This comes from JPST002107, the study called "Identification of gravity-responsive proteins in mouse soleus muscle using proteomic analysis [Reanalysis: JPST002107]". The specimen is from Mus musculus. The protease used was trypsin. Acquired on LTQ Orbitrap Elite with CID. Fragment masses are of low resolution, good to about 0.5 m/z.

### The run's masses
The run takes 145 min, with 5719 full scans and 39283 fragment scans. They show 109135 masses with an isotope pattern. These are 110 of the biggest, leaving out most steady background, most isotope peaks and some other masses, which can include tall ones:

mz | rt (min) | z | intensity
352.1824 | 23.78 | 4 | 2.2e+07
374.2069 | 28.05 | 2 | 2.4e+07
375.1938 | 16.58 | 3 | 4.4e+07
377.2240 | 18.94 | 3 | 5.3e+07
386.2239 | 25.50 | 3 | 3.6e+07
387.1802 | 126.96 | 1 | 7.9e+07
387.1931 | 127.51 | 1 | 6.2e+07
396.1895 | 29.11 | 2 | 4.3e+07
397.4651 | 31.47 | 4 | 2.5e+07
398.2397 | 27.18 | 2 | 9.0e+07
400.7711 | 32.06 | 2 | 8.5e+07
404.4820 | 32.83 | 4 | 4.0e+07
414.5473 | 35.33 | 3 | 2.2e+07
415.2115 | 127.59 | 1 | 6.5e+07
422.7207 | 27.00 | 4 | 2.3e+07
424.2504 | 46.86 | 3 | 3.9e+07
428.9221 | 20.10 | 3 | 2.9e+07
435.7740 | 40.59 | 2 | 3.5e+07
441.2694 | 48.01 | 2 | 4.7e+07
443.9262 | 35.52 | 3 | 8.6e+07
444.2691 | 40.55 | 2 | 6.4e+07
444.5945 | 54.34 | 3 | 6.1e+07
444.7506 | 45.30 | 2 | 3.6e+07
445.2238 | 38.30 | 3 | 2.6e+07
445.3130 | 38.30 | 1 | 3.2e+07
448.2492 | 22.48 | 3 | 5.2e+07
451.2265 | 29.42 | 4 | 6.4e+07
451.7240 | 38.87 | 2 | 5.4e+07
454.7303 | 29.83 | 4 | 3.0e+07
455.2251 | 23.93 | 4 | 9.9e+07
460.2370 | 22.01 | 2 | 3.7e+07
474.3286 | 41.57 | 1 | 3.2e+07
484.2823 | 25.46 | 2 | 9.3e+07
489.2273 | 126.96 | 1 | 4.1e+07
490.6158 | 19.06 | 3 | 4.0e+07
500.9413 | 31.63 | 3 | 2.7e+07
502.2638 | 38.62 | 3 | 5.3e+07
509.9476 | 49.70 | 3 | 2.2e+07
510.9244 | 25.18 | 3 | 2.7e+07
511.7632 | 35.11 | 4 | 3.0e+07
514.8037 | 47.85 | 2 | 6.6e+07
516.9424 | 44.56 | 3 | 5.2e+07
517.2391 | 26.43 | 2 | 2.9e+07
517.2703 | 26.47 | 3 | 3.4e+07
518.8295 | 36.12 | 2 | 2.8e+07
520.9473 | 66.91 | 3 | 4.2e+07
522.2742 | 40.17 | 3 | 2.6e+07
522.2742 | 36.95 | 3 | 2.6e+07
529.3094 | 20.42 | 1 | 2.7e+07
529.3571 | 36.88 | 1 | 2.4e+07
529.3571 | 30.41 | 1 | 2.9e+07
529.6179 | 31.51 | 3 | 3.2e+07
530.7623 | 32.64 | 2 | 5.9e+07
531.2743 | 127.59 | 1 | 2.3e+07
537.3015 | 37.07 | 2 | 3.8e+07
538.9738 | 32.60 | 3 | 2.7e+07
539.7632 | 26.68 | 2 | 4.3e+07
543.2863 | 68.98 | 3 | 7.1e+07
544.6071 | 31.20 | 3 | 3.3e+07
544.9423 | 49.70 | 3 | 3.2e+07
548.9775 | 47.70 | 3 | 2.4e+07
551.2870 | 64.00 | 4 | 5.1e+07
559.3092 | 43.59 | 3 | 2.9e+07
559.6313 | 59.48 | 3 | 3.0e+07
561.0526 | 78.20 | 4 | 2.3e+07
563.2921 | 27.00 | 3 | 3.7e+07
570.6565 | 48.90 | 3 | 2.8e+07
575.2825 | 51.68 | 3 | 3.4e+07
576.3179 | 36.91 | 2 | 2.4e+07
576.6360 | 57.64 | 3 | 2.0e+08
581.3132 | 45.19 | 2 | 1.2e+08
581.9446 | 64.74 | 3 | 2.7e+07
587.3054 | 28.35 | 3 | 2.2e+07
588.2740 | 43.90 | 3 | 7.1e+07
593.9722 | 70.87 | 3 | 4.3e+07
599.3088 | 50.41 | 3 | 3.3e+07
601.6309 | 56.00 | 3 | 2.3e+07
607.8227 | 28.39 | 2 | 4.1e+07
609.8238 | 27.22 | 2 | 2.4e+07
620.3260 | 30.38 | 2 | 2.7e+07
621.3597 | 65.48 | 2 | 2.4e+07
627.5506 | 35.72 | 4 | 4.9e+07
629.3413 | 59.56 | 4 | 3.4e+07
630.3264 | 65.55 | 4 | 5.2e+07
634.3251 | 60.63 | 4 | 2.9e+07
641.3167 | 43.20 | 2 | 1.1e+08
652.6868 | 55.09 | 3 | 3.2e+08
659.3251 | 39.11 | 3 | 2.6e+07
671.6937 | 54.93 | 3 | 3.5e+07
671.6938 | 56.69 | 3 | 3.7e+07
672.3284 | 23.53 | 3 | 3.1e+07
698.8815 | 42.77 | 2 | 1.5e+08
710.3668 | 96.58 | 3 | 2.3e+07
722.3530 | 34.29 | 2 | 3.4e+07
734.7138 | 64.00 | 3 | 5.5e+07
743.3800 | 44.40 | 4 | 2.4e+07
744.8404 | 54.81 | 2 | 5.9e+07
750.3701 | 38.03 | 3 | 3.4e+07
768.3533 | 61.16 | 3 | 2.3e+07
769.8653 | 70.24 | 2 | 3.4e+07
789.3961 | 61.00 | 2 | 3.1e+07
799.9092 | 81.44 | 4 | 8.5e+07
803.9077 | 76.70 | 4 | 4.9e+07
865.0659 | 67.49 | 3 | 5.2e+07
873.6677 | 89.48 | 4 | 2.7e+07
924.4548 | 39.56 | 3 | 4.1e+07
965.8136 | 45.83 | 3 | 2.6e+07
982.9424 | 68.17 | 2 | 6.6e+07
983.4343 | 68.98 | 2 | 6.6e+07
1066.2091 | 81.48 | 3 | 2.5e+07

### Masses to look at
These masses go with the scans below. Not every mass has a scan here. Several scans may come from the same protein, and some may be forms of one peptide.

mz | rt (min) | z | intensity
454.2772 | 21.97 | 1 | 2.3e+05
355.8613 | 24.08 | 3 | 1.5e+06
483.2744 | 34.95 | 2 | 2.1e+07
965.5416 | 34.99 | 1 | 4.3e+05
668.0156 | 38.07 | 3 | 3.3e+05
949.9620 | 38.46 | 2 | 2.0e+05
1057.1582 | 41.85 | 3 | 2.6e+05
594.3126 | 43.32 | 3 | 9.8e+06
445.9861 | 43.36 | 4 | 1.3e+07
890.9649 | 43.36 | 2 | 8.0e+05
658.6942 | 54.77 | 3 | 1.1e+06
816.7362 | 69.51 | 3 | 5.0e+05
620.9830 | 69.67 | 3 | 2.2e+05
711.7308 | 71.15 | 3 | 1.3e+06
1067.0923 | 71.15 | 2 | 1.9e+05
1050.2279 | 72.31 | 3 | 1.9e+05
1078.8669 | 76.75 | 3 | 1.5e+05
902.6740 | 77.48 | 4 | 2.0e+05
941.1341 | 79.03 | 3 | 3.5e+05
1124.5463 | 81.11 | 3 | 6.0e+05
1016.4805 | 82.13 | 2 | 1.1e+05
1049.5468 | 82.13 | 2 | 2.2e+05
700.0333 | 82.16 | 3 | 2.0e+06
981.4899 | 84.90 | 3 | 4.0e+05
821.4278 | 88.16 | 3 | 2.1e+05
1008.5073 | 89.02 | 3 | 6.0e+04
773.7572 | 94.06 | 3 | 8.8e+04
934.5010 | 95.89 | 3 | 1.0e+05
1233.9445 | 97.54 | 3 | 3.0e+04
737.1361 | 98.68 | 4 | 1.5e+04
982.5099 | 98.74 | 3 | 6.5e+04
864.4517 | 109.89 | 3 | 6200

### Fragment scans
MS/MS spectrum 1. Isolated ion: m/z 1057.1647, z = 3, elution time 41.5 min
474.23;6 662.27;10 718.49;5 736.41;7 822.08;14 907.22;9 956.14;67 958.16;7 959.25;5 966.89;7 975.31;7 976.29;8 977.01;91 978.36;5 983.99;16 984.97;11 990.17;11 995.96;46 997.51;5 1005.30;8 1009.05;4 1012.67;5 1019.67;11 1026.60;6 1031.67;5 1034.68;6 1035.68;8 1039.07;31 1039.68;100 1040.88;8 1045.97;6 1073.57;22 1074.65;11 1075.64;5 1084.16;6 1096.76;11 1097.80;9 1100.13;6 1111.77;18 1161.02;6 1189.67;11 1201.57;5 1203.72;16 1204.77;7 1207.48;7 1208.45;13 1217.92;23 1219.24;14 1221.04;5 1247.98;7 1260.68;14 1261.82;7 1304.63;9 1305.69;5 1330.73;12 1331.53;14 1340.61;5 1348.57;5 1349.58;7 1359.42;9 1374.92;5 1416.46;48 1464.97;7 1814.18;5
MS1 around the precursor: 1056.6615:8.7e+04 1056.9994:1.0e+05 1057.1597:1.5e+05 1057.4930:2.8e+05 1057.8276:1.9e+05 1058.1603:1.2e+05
Candidate peptides: {"GGAGPP(ox)GPEGGKGPAGPP(ox)GPP(ox)GASGSPGLQGM(ox)P(ox)GER": 0.25, "GGAGP(ox)PGPEGGKGPAGPP(ox)GPP(ox)GASGSP(ox)GLQGMP(ox)GER": 0.15}
Source protein: Collagen alpha-1(III) chain (Col3a1, P08121), if the peptide is right
What each peak is for the first candidate: 474.23 is y4; 718.49 is b9-H2O; 736.41 is b9; 822.08 is y17++; 907.22 is y19++; 977.01 is b24++; 978.36 is b12; 983.99 is y21++; 995.96 is y33+++; 1019.67 is y22++; 1035.68 is b13; 1073.57 is y10; 1074.65 is y10 isotope; 1096.76 is y24++; 1203.72 is b15; 1204.77 is b15 isotope; 1217.92 is y27++; 1260.68 is b16; 1261.82 is b16 isotope; 1304.63 is y13; 1305.69 is y13 isotope; 1330.73 is y29++; 1348.57 is b32++; 1359.42 is y30++

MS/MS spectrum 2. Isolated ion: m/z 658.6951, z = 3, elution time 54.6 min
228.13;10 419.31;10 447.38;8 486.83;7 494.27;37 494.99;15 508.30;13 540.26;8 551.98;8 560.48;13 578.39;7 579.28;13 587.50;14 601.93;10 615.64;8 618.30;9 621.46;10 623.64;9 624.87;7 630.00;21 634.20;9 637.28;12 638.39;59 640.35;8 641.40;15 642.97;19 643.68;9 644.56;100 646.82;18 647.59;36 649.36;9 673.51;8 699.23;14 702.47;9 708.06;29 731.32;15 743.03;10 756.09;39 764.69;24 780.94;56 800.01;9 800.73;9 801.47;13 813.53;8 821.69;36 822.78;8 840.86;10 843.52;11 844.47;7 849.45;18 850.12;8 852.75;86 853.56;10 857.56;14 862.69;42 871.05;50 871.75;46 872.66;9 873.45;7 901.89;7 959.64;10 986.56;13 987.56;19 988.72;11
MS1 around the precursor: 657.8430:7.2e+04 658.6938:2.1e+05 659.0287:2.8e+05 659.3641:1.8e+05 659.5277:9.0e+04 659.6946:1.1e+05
Candidate peptides: {"LRN(deam)WHHGLSAQILNVKS": 0.55, "LR(cit)NWHHGLSAQILNVKS": 0.25}
Source protein: Isoform 5 of LIM domain-binding protein 3 (Ldb3, Q9JKS4-5)
What each peak is for the first candidate: 447.38 is y4; 508.30 is b8++; 551.98 is b9++; 560.48 is y5; 578.39 is b10-H2O++; 587.50 is b10++; 634.20 is y12++; 673.51 is y6; 702.47 is y13++; 708.06 is b12++; 764.69 is b13++; 801.47 is y7; 821.69 is b14++; 852.75 is y15++; 871.05 is b15++; 959.64 is y9

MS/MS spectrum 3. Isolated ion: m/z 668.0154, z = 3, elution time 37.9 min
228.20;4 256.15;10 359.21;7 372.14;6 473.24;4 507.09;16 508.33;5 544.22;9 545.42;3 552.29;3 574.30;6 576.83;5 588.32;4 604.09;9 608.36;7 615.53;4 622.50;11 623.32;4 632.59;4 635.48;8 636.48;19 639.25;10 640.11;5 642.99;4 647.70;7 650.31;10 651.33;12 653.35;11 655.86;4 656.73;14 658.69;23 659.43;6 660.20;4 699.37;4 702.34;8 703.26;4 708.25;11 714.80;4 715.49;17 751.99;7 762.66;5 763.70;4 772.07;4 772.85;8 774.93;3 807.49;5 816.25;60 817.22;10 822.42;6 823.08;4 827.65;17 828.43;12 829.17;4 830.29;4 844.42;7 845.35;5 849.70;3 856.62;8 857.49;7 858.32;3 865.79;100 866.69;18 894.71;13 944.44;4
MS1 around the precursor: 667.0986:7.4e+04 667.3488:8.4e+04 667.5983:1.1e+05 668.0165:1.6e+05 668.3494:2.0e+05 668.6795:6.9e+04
Candidate peptides: {"(cam)-SKVSDLTQAANKNNDALR": 0.45, "SK(cam)VSDLTQAANKNNDALR": 0.25}
Source protein: Desmin (Des, P31001), if the peptide is right
What each peak is for the first candidate: 256.15 is b2-NH3; 359.21 is y3; 372.14 is b3; 574.30 is b5; 588.32 is y5; 651.33 is b12++; 658.69 is y12++; 702.34 is y6; 703.26 is y6 isotope; 708.25 is b13++; 772.85 is y14++; 816.25 is y15++; 822.42 is b15++; 856.62 is y16-H2O++; 865.79 is y16++; 944.44 is y8

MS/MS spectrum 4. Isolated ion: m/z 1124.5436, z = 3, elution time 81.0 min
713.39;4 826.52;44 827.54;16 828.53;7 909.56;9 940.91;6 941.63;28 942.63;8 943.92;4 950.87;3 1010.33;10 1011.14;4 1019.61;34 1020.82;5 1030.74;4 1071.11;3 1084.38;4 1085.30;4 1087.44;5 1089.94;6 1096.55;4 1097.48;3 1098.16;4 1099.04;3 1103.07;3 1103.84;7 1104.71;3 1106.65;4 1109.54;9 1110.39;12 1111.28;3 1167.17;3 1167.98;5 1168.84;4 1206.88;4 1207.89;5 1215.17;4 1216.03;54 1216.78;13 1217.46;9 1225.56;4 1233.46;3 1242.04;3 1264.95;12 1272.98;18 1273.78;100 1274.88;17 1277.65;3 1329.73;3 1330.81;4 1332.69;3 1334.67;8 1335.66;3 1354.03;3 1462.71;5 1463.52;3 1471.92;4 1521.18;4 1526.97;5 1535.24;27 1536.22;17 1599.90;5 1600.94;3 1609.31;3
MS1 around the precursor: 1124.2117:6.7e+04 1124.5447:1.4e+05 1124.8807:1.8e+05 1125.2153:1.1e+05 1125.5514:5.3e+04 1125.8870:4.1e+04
Candidate peptides: {"IGIFSENEEVTDRAYTGREFDDLPLAEQR isolated at M+1": 0.20, "IGIFSEN(deam)EEVTDRAYTGREFDDLPLAEQR": 0.15}
Source protein: Sarcoplasmic/endoplasmic reticulum calcium ATPase 1 (Atp2a1, Q8R429), if the peptide is right
What each peak is for the first candidate: 713.39 is y6; 826.52 is y7; 827.54 is y7 isotope; 941.63 is y8; 942.63 is y8 isotope; 1010.33 is y17-H2O++; 1216.03 is b21++; 1264.95 is b22-NH3++; 1272.98 is b22++; 1329.73 is b23++; 1332.69 is y11; 1334.67 is b12; 1335.66 is b12 isotope

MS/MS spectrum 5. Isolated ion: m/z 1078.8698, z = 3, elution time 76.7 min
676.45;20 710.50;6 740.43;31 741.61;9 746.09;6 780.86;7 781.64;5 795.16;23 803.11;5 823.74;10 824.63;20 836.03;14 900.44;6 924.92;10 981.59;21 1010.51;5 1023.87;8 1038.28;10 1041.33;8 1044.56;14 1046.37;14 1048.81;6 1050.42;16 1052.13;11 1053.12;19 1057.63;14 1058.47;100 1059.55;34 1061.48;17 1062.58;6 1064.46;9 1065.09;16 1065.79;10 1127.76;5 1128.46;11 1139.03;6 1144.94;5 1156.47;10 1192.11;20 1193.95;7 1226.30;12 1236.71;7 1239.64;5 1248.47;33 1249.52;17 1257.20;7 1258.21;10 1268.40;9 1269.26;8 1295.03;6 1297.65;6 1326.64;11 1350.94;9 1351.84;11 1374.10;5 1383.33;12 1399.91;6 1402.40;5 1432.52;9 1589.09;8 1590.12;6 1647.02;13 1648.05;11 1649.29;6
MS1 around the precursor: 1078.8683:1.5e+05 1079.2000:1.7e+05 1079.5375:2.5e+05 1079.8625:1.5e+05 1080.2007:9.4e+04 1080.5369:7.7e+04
Candidate peptides: no reliable match

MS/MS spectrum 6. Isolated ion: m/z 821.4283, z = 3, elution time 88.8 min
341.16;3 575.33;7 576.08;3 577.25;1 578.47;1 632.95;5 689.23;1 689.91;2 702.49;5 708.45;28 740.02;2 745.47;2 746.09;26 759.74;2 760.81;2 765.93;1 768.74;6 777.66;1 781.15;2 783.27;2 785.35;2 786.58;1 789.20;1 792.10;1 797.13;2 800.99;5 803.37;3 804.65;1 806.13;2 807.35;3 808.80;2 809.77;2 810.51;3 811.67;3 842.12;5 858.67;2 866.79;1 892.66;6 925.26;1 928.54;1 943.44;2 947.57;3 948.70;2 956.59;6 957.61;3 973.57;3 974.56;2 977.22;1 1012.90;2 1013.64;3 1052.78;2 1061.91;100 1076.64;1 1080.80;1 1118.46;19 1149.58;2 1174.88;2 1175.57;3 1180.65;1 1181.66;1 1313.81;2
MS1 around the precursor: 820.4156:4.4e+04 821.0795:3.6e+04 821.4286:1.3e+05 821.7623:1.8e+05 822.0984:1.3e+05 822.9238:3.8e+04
Candidate peptides: {"INLPIQTFSALN(deam)FRETSPEQR": 0.98}
Source protein: Desmin (Des, P31001)
What each peak is: 341.16 is b3; 575.33 is y9++; 632.95 is y10++; 708.45 is y18+++; 746.09 is y19+++; 768.74 is y13++; 842.12 is y14++; 892.66 is y15++; 947.57 is y16-H2O++; 956.59 is y16++; 1061.91 is y18++; 1118.46 is y19++; 1149.58 is y9

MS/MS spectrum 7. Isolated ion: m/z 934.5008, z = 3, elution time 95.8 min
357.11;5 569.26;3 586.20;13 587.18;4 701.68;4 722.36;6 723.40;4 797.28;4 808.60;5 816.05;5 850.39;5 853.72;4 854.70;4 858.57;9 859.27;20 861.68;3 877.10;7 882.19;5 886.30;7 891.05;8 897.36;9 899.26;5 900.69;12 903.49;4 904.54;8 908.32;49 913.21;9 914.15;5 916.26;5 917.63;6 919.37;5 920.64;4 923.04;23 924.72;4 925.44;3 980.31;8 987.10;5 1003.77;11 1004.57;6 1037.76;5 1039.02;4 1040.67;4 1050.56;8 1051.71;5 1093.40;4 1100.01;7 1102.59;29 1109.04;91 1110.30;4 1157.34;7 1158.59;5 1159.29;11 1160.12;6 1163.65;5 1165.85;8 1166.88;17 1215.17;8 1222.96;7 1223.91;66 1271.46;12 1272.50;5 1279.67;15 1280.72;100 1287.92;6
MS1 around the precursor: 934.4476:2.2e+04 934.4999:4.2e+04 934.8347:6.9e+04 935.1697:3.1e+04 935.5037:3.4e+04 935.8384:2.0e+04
Candidate peptides: {"LNKDDPIGNINLAMEIAEKHLDIPK": 0.99}
Source protein: Alpha-actinin-2 (Actn2, Q9JI91)
What each peak is: 357.11 is y3; 586.20 is b5; 587.18 is b5 isotope; 722.36 is y6; 850.39 is y7; 861.68 is y15++; 891.05 is y24-H2O+++; 1003.77 is y18++; 1040.67 is b19++; 1050.56 is y9; 1051.71 is y9 isotope; 1109.04 is b20++ or y20++; 1163.65 is y10; 1165.85 is b21++; 1223.91 is y22++; 1279.67 is b23++; 1287.92 is y23++

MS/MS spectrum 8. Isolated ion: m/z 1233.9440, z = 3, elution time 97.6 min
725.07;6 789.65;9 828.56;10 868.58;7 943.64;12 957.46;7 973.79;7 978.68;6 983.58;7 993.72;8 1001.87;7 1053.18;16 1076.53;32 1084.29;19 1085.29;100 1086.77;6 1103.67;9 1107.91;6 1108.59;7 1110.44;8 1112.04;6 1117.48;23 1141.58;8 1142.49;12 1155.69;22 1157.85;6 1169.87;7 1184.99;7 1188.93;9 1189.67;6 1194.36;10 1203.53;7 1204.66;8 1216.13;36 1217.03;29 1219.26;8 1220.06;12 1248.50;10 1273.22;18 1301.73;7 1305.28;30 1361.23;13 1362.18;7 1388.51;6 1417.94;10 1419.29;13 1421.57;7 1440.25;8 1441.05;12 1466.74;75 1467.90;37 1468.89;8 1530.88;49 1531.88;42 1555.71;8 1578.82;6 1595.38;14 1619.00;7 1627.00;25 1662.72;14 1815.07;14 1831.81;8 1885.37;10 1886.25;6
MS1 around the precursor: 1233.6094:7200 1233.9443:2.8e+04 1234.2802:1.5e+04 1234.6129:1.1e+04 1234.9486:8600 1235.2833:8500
Candidate peptides: {"FTQAGSEVSALLGR(cit)IPSAVGYQPTLATDMGTM(ox)QER": 0.35, "FTQAGSEVSALLGRIPSAVGYQ(deam)PTLATDM(ox)GTMQER": 0.25, "FTQAGSEVSALLGRIPSAVGYQ(deam)PTLATDMGTM(ox)QER": 0.20}
Source protein: ATP synthase F(1) complex catalytic subunit beta, mitochondrial (Atp5f1b, P56480), if the peptide is right
What each peak is for the first candidate: 868.58 is y7; 943.64 is b19++; 957.46 is y17++; 978.68 is b10; 983.58 is y8; 1085.29 is y20++; 1117.48 is b22++; 1141.58 is y21++; 1155.69 is y10; 1204.66 is b12; 1220.06 is y22++; 1248.50 is y23++; 1273.22 is b25++; 1305.28 is y24++; 1441.05 is y27++; 1466.74 is y13; 1467.90 is y13 isotope; 1627.00 is y31++; 1662.72 is y32++; 1815.07 is y16

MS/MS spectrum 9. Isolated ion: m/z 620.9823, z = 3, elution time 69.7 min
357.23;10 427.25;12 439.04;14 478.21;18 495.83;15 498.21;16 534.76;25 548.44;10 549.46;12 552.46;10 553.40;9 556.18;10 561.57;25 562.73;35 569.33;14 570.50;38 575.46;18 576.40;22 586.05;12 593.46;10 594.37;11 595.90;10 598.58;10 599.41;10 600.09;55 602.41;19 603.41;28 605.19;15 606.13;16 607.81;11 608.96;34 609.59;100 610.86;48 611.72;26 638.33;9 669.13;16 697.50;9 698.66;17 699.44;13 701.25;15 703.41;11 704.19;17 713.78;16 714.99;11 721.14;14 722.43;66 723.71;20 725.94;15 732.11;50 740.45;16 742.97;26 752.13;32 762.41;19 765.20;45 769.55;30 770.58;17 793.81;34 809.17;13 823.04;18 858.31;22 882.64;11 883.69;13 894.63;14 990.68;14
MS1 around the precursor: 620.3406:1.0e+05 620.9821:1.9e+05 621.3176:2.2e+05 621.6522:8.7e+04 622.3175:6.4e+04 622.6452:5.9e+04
Candidate peptides: {"KDDPIGNLNTAFEVAEK": 0.99}
Source protein: Alpha-actinin-3 (Actn3, O88990)
What each peak is: 427.25 is b8++; 561.57 is y10++ or b11-H2O++; 569.33 is b5; 570.50 is b11++; 575.46 is y5; 703.41 is y13++; 722.43 is y6; 740.45 is b7; 752.13 is y14++; 793.81 is b15++; 858.31 is b16++ or y16-H2O++; 894.63 is y8

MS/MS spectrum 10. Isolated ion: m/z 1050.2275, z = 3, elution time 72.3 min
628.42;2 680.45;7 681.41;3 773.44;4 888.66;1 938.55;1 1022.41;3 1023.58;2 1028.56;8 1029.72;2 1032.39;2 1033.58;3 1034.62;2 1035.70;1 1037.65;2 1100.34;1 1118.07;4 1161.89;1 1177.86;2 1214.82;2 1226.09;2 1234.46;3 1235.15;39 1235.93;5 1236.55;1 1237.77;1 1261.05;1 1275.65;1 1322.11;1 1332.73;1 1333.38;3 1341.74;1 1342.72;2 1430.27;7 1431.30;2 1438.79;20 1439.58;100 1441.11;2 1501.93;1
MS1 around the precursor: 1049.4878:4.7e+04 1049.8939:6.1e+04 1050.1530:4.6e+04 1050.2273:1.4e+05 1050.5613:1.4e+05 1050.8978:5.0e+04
Candidate peptides: {"STTLRVDQSILTGESVSVIKHTDPVPDPR isolated at M+1": 0.40}
Source protein: Sarcoplasmic/endoplasmic reticulum calcium ATPase 1 (Atp2a1, Q8R429) (or a close relative), if the peptide is right
What each peak is: 680.45 is y6; 681.41 is y6 isotope; 773.44 is b7; 1033.58 is y9; 1034.62 is y9 isotope; 1235.15 is b23++; 1438.79 is b27++

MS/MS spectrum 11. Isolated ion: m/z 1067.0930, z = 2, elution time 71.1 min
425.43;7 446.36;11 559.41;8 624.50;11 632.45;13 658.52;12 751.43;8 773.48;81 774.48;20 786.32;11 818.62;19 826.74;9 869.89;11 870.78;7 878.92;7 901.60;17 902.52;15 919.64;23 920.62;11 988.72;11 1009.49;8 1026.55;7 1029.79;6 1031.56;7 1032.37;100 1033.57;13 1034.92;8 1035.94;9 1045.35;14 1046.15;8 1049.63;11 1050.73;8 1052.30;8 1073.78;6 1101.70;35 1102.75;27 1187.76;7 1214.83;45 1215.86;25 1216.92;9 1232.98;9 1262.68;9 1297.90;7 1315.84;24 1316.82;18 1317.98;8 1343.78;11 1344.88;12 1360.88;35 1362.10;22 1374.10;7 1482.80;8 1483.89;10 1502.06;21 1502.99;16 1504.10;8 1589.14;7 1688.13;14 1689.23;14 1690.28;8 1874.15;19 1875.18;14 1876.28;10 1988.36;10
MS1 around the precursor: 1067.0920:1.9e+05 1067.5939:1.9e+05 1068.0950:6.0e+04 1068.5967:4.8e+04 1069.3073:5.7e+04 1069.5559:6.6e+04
Candidate peptides: {"STTLRVDQSILTGESVSVIK": 0.99}
Source protein: Sarcoplasmic/endoplasmic reticulum calcium ATPase 1 (Atp2a1, Q8R429) (or a close relative)
What each peak is: 446.36 is y4; 559.41 is b5; 632.45 is y6; 658.52 is b6; 773.48 is b7; 774.48 is b7 isotope; 818.62 is y8; 901.60 is b8; 919.64 is y9; 920.62 is y9 isotope; 988.72 is b9; 1073.78 is a10; 1101.70 is b10; 1102.75 is b10 isotope; 1214.83 is b11; 1215.86 is b11 isotope; 1297.90 is b12-H2O; 1315.84 is b12; 1316.82 is b12 isotope; 1343.78 is y13-NH3; 1344.88 is a13; 1360.88 is y13; 1483.89 is b14-H2O; 1688.13 is b16; 1689.23 is b16 isotope; 1874.15 is b18; 1875.18 is b18 isotope

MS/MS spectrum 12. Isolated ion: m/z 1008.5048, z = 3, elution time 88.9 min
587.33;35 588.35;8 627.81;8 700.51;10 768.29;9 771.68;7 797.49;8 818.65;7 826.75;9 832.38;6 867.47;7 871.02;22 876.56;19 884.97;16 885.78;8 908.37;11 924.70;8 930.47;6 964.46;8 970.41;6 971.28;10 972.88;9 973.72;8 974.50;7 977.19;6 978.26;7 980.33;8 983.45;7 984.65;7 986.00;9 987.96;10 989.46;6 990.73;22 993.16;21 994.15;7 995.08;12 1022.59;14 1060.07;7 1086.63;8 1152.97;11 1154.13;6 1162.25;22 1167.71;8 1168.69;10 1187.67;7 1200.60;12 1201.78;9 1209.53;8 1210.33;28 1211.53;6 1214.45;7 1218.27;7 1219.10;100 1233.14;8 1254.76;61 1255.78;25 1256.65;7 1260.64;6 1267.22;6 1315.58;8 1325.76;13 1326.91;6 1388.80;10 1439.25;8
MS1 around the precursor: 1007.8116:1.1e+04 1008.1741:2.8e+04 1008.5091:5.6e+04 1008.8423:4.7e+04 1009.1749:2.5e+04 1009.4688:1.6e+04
Candidate peptides: {"N(deam)ADLHSGTELIVDNSMAPASDLALPLETK": 0.70, "NADLHSGTELIVDN(deam)SMAPASDLALPLETK": 0.05}
Source protein: Microtubule-associated protein 4 (Map4, P27546), if the peptide is right
What each peak is for the first candidate: 587.33 is y5; 588.35 is y5 isotope; 700.51 is y6; 771.68 is y7; 797.49 is b8; 876.56 is b17-H2O++; 908.37 is b9-H2O or y26+++; 993.16 is y19++; 1022.59 is b10-NH3; 1086.63 is y10; 1210.33 is b24-H2O++; 1219.10 is b24++; 1254.76 is y12; 1255.78 is y12 isotope; 1325.76 is y13; 1326.91 is y13 isotope; 1388.80 is b27++; 1439.25 is b28++

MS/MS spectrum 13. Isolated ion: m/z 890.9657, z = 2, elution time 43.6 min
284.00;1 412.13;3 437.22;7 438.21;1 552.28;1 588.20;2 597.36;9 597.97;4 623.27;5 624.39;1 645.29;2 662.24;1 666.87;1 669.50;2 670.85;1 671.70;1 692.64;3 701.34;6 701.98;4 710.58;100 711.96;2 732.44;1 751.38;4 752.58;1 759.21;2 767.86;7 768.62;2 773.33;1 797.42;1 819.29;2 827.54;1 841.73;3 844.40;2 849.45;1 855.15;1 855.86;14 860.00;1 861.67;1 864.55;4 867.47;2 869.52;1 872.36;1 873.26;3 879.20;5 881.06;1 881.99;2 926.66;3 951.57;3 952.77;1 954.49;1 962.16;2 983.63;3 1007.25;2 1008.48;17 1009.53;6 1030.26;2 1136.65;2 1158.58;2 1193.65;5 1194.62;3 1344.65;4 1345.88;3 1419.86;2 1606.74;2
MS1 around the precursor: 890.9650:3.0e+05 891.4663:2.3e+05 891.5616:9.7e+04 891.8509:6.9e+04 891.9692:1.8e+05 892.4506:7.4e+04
Candidate peptides: {"VFDPEGKGSLKADYVR": 0.99}
Source protein: Myosin regulatory light chain 2, ventricular/cardiac muscle isoform (Myl2, P51667)
What each peak is: 437.22 is y3; 438.21 is y3 isotope; 552.28 is y4; 597.36 is y11++; 623.27 is y5; 624.39 is y5 isotope; 701.34 is y13-H2O++; 710.58 is y13++; 751.38 is y6; 752.58 is y6 isotope; 767.86 is y14++; 864.55 is y7; 881.99 is p-H2O++; 951.57 is y8; 952.77 is y8 isotope; 1008.48 is y9; 1009.53 is y9 isotope; 1136.65 is y10; 1158.58 is b11; 1193.65 is y11; 1194.62 is y11 isotope; 1344.65 is b13; 1419.86 is y13; 1606.74 is b15

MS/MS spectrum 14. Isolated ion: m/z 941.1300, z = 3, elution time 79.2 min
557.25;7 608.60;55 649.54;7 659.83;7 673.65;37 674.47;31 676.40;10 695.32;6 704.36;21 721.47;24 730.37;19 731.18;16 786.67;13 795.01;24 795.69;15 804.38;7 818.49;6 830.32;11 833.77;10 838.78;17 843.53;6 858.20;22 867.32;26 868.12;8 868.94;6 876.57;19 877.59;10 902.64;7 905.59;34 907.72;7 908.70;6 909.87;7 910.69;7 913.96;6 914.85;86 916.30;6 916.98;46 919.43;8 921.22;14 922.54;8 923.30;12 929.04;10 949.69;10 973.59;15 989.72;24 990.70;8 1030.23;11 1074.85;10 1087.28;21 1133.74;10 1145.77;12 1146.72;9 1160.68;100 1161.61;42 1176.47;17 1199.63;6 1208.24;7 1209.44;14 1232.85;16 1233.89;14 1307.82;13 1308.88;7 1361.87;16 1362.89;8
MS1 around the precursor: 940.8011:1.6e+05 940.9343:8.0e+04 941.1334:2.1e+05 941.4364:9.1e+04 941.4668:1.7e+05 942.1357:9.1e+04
Candidate peptides: {"TREGN(deam)DLYHEMIESGVINLKDATSK": 0.45, "TREGNDLYHEMIESGVINLKDATSK isolated at M+1": 0.05, "TREGNDLYHEMIESGVIN(deam)LKDATSK": 0.05}
Source protein: ATP synthase F(1) complex catalytic subunit beta, mitochondrial (Atp5f1b, P56480), if the peptide is right
What each peak is for the first candidate: 649.54 is y6; 786.67 is b13-H2O++; 795.69 is b13++; 876.57 is y8; 877.59 is y8 isotope; 916.98 is b16++; 922.54 is a8; 973.59 is b17++; 989.72 is y9; 990.70 is y9 isotope; 1074.85 is y19++; 1087.28 is b19++; 1145.77 is y11; 1146.72 is y11 isotope; 1232.85 is y12; 1233.89 is y12 isotope; 1361.87 is y13; 1362.89 is y13 isotope

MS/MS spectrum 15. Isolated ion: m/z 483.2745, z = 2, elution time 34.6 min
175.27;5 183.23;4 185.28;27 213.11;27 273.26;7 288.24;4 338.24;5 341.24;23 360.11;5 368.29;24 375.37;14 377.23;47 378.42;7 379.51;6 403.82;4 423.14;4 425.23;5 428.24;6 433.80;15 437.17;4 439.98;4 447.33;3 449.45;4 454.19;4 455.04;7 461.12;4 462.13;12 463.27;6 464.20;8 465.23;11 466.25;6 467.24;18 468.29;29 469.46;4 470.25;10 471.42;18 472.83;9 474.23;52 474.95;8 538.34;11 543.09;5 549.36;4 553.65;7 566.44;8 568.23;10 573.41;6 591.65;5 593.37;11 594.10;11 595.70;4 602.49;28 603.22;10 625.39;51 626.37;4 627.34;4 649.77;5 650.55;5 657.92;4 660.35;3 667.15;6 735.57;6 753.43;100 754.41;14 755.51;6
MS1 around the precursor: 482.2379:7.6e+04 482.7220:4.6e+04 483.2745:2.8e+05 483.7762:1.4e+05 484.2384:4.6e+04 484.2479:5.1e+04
Candidate peptides: {"VIQSYSIR": 0.99}
Source protein: Alpha-actinin-2 (Actn2, Q9JI91)
What each peak is: 175.27 is y1; 185.28 is a2; 213.11 is b2; 288.24 is y2; 341.24 is b3; 375.37 is y3; 377.23 is y6++; 428.24 is b4; 433.80 is y7++; 474.23 is p-H2O++; 538.34 is y4; 573.41 is b5-H2O; 625.39 is y5; 626.37 is y5 isotope; 660.35 is b6-H2O; 753.43 is y6; 754.41 is y6 isotope

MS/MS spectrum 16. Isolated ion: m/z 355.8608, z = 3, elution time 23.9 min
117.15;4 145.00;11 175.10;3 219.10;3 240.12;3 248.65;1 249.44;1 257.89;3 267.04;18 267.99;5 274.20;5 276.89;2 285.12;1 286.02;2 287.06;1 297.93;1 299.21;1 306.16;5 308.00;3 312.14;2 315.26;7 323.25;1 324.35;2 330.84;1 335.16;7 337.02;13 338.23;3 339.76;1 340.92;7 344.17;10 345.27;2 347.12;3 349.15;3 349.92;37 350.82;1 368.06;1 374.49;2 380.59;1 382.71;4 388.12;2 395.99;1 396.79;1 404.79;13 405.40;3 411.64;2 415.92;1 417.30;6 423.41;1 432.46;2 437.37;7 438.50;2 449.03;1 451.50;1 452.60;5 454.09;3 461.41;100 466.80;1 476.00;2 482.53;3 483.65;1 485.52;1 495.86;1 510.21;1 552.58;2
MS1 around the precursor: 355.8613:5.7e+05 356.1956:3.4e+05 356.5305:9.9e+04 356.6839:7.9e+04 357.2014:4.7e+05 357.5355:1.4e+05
Candidate peptides: {"GSLK(cam)ADYVR": 0.70, "GSLKAD(cam)YVR": 0.05}
Source protein: Myosin regulatory light chain 2, ventricular/cardiac muscle isoform (Myl2, P51667), if the peptide is right
What each peak is for the first candidate: 117.15 is a2; 145.00 is b2; 175.10 is y1; 240.12 is b3-H2O; 274.20 is y2; 315.26 is b6++; 337.02 is y8+++; 349.92 is p-H2O+++; 404.79 is y6++; 461.41 is y7++

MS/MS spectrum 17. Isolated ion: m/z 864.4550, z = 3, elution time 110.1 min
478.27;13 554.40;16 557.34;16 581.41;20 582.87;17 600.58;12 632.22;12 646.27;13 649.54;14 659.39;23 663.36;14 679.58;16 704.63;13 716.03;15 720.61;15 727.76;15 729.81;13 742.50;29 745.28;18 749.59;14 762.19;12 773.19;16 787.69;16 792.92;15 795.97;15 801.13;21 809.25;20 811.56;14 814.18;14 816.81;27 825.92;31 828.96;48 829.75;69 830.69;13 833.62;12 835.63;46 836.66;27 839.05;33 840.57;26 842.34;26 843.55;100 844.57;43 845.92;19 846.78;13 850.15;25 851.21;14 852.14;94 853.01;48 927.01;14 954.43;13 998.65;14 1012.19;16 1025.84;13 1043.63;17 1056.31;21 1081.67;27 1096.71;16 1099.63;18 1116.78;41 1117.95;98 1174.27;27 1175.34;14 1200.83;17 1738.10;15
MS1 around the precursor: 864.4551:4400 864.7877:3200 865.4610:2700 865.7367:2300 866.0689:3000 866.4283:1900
Candidate peptides: no reliable match

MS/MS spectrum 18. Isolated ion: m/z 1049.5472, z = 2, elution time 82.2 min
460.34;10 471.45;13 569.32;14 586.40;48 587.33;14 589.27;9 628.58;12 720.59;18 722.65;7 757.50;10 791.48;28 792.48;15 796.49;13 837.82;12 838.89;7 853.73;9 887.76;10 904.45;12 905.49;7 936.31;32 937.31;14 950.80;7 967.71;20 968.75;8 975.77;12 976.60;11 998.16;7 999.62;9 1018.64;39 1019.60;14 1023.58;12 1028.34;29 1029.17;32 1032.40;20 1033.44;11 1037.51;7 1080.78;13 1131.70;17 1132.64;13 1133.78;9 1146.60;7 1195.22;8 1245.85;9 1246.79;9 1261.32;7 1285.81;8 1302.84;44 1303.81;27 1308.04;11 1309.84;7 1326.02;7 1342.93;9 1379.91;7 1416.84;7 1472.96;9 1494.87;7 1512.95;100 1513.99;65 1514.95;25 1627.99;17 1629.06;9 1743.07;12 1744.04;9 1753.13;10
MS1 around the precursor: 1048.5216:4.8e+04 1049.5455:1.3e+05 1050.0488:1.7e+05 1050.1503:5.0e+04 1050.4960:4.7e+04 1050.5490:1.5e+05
Compared with scan 7, the neutral mass is about 703.40 Da lighter. Recurring here: that scan's b5. Moved by the same mass, divided by the ion's charge: scan 7's y10 to 460.34 (y4 here), y23++ to 936.31 (y17++ here).
Candidate peptides: {"LNKDDPIGNINLAMEIAEK": 0.99}
Source protein: Alpha-actinin-2 (Actn2, Q9JI91)
What each peak is: 460.34 is y4; 471.45 is b4; 569.32 is b5-NH3; 586.40 is b5; 587.33 is b5 isotope; 720.59 is y6; 791.48 is y7; 792.48 is y7 isotope; 796.49 is b7; 853.73 is b8; 936.31 is y17++; 967.71 is b9; 968.75 is b9 isotope; 1018.64 is y9; 1019.60 is y9 isotope; 1080.78 is b10; 1131.70 is y10; 1132.64 is y10 isotope; 1245.85 is y11; 1246.79 is y11 isotope; 1285.81 is y12-NH3; 1302.84 is y12; 1303.81 is y12 isotope; 1494.87 is y14-H2O; 1512.95 is y14; 1513.99 is y14 isotope; 1627.99 is y15; 1629.06 is y15 isotope; 1743.07 is y16; 1744.04 is y16 isotope

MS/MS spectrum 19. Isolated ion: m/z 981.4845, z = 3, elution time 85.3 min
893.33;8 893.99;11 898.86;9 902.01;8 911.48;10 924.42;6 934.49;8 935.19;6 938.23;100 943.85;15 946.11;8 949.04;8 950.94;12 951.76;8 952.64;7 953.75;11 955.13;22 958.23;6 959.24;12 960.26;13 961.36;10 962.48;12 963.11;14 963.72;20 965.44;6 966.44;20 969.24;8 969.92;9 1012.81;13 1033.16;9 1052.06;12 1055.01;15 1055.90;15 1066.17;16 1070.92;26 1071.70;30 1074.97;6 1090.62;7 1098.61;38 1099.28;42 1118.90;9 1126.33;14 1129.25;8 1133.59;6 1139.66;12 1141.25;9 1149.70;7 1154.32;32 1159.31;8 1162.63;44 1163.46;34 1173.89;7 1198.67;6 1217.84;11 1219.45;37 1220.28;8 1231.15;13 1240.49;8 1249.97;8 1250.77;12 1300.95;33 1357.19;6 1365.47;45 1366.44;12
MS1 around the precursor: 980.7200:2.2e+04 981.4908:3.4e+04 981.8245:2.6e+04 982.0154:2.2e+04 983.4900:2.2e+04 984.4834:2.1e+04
Candidate peptides: {"IVEYLQSYDEITAMTGDGVNDAPALKK isolated at M+1": 0.45, "IVEYLQ(deam)SYDEITAMTGDGVNDAPALKK": 0.15, "IVEYLQSYDEITAMTGDGVN(deam)DAPALKK": 0.10}
Source protein: Sarcoplasmic/endoplasmic reticulum calcium ATPase 1 (Atp2a1, Q8R429), if the peptide is right
What each peak is for the first candidate: 1055.01 is y20++; 1098.61 is y21++; 1162.63 is y22++; 1219.45 is y23++; 1240.49 is b10; 1300.95 is y24++; 1365.47 is y25++

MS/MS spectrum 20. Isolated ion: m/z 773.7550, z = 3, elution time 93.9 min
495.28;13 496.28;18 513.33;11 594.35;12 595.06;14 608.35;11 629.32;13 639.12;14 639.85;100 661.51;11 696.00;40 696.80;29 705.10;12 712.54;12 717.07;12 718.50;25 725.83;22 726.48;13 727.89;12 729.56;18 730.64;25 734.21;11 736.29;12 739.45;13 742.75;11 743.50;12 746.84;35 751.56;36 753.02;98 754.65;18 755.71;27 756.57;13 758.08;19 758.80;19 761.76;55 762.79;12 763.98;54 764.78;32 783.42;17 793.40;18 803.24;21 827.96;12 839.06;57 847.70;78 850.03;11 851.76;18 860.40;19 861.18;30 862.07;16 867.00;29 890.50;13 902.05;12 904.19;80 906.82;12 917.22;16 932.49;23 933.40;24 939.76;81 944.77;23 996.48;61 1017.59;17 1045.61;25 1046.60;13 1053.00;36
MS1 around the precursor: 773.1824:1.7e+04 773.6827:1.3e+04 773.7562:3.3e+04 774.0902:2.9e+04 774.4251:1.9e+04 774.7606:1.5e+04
Candidate peptides: {"QSILAIQN(deam)EVEKVIQSYSIR": 0.60, "QSILAIQNEVEKVIQ(deam)SYSIR": 0.20, "QSILAIQ(deam)NEVEKVIQSYSIR": 0.10}
Source protein: Alpha-actinin-2 (Actn2, Q9JI91)
What each peak is for the first candidate: 495.28 is b5-H2O; 496.28 is b5-NH3; 513.33 is b5; 608.35 is b6-H2O or y5-NH3; 661.51 is y11++; 783.42 is y13++; 847.70 is y14++; 904.19 is y15++; 939.76 is y16++; 996.48 is y17++; 1053.00 is y18++

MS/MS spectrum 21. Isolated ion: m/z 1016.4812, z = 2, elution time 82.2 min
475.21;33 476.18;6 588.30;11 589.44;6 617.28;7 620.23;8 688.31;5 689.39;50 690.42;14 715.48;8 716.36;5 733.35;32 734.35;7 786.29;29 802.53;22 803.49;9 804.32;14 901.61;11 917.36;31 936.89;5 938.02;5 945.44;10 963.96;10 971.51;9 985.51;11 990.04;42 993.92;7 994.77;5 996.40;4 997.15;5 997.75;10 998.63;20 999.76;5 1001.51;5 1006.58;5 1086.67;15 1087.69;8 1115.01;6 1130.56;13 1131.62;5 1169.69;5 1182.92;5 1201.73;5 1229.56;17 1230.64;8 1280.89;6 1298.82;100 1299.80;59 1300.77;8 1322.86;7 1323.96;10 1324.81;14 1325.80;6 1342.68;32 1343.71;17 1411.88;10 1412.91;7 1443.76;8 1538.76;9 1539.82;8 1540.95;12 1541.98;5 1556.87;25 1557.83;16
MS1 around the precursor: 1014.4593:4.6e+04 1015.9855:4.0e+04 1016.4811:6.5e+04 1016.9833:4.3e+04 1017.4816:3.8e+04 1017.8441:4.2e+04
Candidate peptides: no confident match

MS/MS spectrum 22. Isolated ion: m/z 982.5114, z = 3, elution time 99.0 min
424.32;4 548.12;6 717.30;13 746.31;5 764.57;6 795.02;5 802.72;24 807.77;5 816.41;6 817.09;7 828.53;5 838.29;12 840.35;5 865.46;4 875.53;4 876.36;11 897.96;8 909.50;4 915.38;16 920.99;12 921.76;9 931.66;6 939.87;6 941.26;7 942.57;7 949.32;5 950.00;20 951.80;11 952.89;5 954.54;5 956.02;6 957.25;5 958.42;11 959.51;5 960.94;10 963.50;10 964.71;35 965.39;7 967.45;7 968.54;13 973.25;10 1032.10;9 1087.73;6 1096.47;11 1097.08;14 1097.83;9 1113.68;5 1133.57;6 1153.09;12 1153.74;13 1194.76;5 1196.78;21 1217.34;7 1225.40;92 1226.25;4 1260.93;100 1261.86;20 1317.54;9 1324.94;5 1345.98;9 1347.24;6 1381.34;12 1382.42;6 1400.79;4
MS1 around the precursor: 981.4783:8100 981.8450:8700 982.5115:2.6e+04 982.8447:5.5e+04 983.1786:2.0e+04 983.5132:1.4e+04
Candidate peptides: {"LAAGLAGSLEEQMAGLRQQEQNIINYK": 0.99}
Source protein: Alpha-actinin-3 (Actn3, O88990)
What each peak is: 424.32 is y3; 717.30 is y11++; 764.57 is y6; 802.72 is y13++; 838.29 is y14++; 865.46 is b10-H2O; 875.53 is y7-NH3; 963.50 is b19++; 967.45 is y16++; 1032.10 is y17++; 1096.47 is y18++; 1153.09 is y19++; 1196.78 is y20++; 1225.40 is y21++; 1260.93 is y22++; 1317.54 is y23++; 1345.98 is y24++; 1381.34 is y25++

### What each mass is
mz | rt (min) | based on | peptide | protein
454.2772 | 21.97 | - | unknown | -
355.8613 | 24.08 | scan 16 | GSLK(cam)ADYVR (uncertain) | Myl2, if the peptide is right
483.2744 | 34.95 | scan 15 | VIQSYSIR | Actn2
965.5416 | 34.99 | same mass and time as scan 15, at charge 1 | VIQSYSIR | Actn2
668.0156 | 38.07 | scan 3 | (cam)-SKVSDLTQAANKNNDALR (only a guess) | Des, if the peptide is right
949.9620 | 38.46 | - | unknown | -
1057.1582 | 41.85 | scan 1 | GGAGPP(ox)GPEGGKGPAGPP(ox)GPP(ox)GASGSPGLQGM(ox)P(ox)GER (only a guess) | Col3a1, if the peptide is right
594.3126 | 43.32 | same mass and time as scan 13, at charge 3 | VFDPEGKGSLKADYVR | Myl2
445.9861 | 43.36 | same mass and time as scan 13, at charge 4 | VFDPEGKGSLKADYVR | Myl2
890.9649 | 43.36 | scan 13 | VFDPEGKGSLKADYVR | Myl2
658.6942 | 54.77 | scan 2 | LRN(deam)WHHGLSAQILNVKS (site uncertain) | Ldb3
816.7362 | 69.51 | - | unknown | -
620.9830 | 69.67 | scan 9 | KDDPIGNLNTAFEVAEK | Actn3
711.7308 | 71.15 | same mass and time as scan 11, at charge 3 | STTLRVDQSILTGESVSVIK | Atp2a1 (or a close relative)
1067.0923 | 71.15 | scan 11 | STTLRVDQSILTGESVSVIK | Atp2a1 (or a close relative)
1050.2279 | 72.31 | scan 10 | STTLRVDQSILTGESVSVIKHTDPVPDPR isolated at M+1 (only a guess) | Atp2a1 (or a close relative), if the peptide is right
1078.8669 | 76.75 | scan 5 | unknown | -
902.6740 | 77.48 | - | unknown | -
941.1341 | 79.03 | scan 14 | TREGN(deam)DLYHEMIESGVINLKDATSK (only a guess) | Atp5f1b, if the peptide is right
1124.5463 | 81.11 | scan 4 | IGIFSENEEVTDRAYTGREFDDLPLAEQR isolated at M+1 (only a guess) | Atp2a1, if the peptide is right
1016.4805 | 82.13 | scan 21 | unknown | -
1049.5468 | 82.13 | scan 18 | LNKDDPIGNINLAMEIAEK | Actn2
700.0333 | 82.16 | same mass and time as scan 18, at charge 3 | LNKDDPIGNINLAMEIAEK | Actn2
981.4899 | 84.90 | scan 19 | IVEYLQSYDEITAMTGDGVNDAPALKK isolated at M+1 (only a guess) | Atp2a1, if the peptide is right
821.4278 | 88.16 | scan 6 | INLPIQTFSALN(deam)FRETSPEQR | Des
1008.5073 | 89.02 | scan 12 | N(deam)ADLHSGTELIVDNSMAPASDLALPLETK (uncertain) | Map4, if the peptide is right
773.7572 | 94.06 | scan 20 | QSILAIQN(deam)EVEKVIQSYSIR (site uncertain) | Actn2
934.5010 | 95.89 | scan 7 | LNKDDPIGNINLAMEIAEKHLDIPK | Actn2
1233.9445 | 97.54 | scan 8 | FTQAGSEVSALLGR(cit)IPSAVGYQPTLATDMGTM(ox)QER (only a guess) | Atp5f1b, if the peptide is right
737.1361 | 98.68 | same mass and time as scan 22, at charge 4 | LAAGLAGSLEEQMAGLRQQEQNIINYK | Actn3
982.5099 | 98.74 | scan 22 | LAAGLAGSLEEQMAGLRQQEQNIINYK | Actn3
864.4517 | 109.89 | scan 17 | unknown | -

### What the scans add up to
- Scans 7, 15, 18 and 20: 4 peptides of Alpha-actinin-2 (Actn2, Q9JI91). These scans cover residues 203-227 and 573-592 of its 894 residues.
- Scans 9 and 22: 2 peptides of Alpha-actinin-3 (Actn3, O88990). These scans cover residues 211-227 and 669-695 of its 900 residues.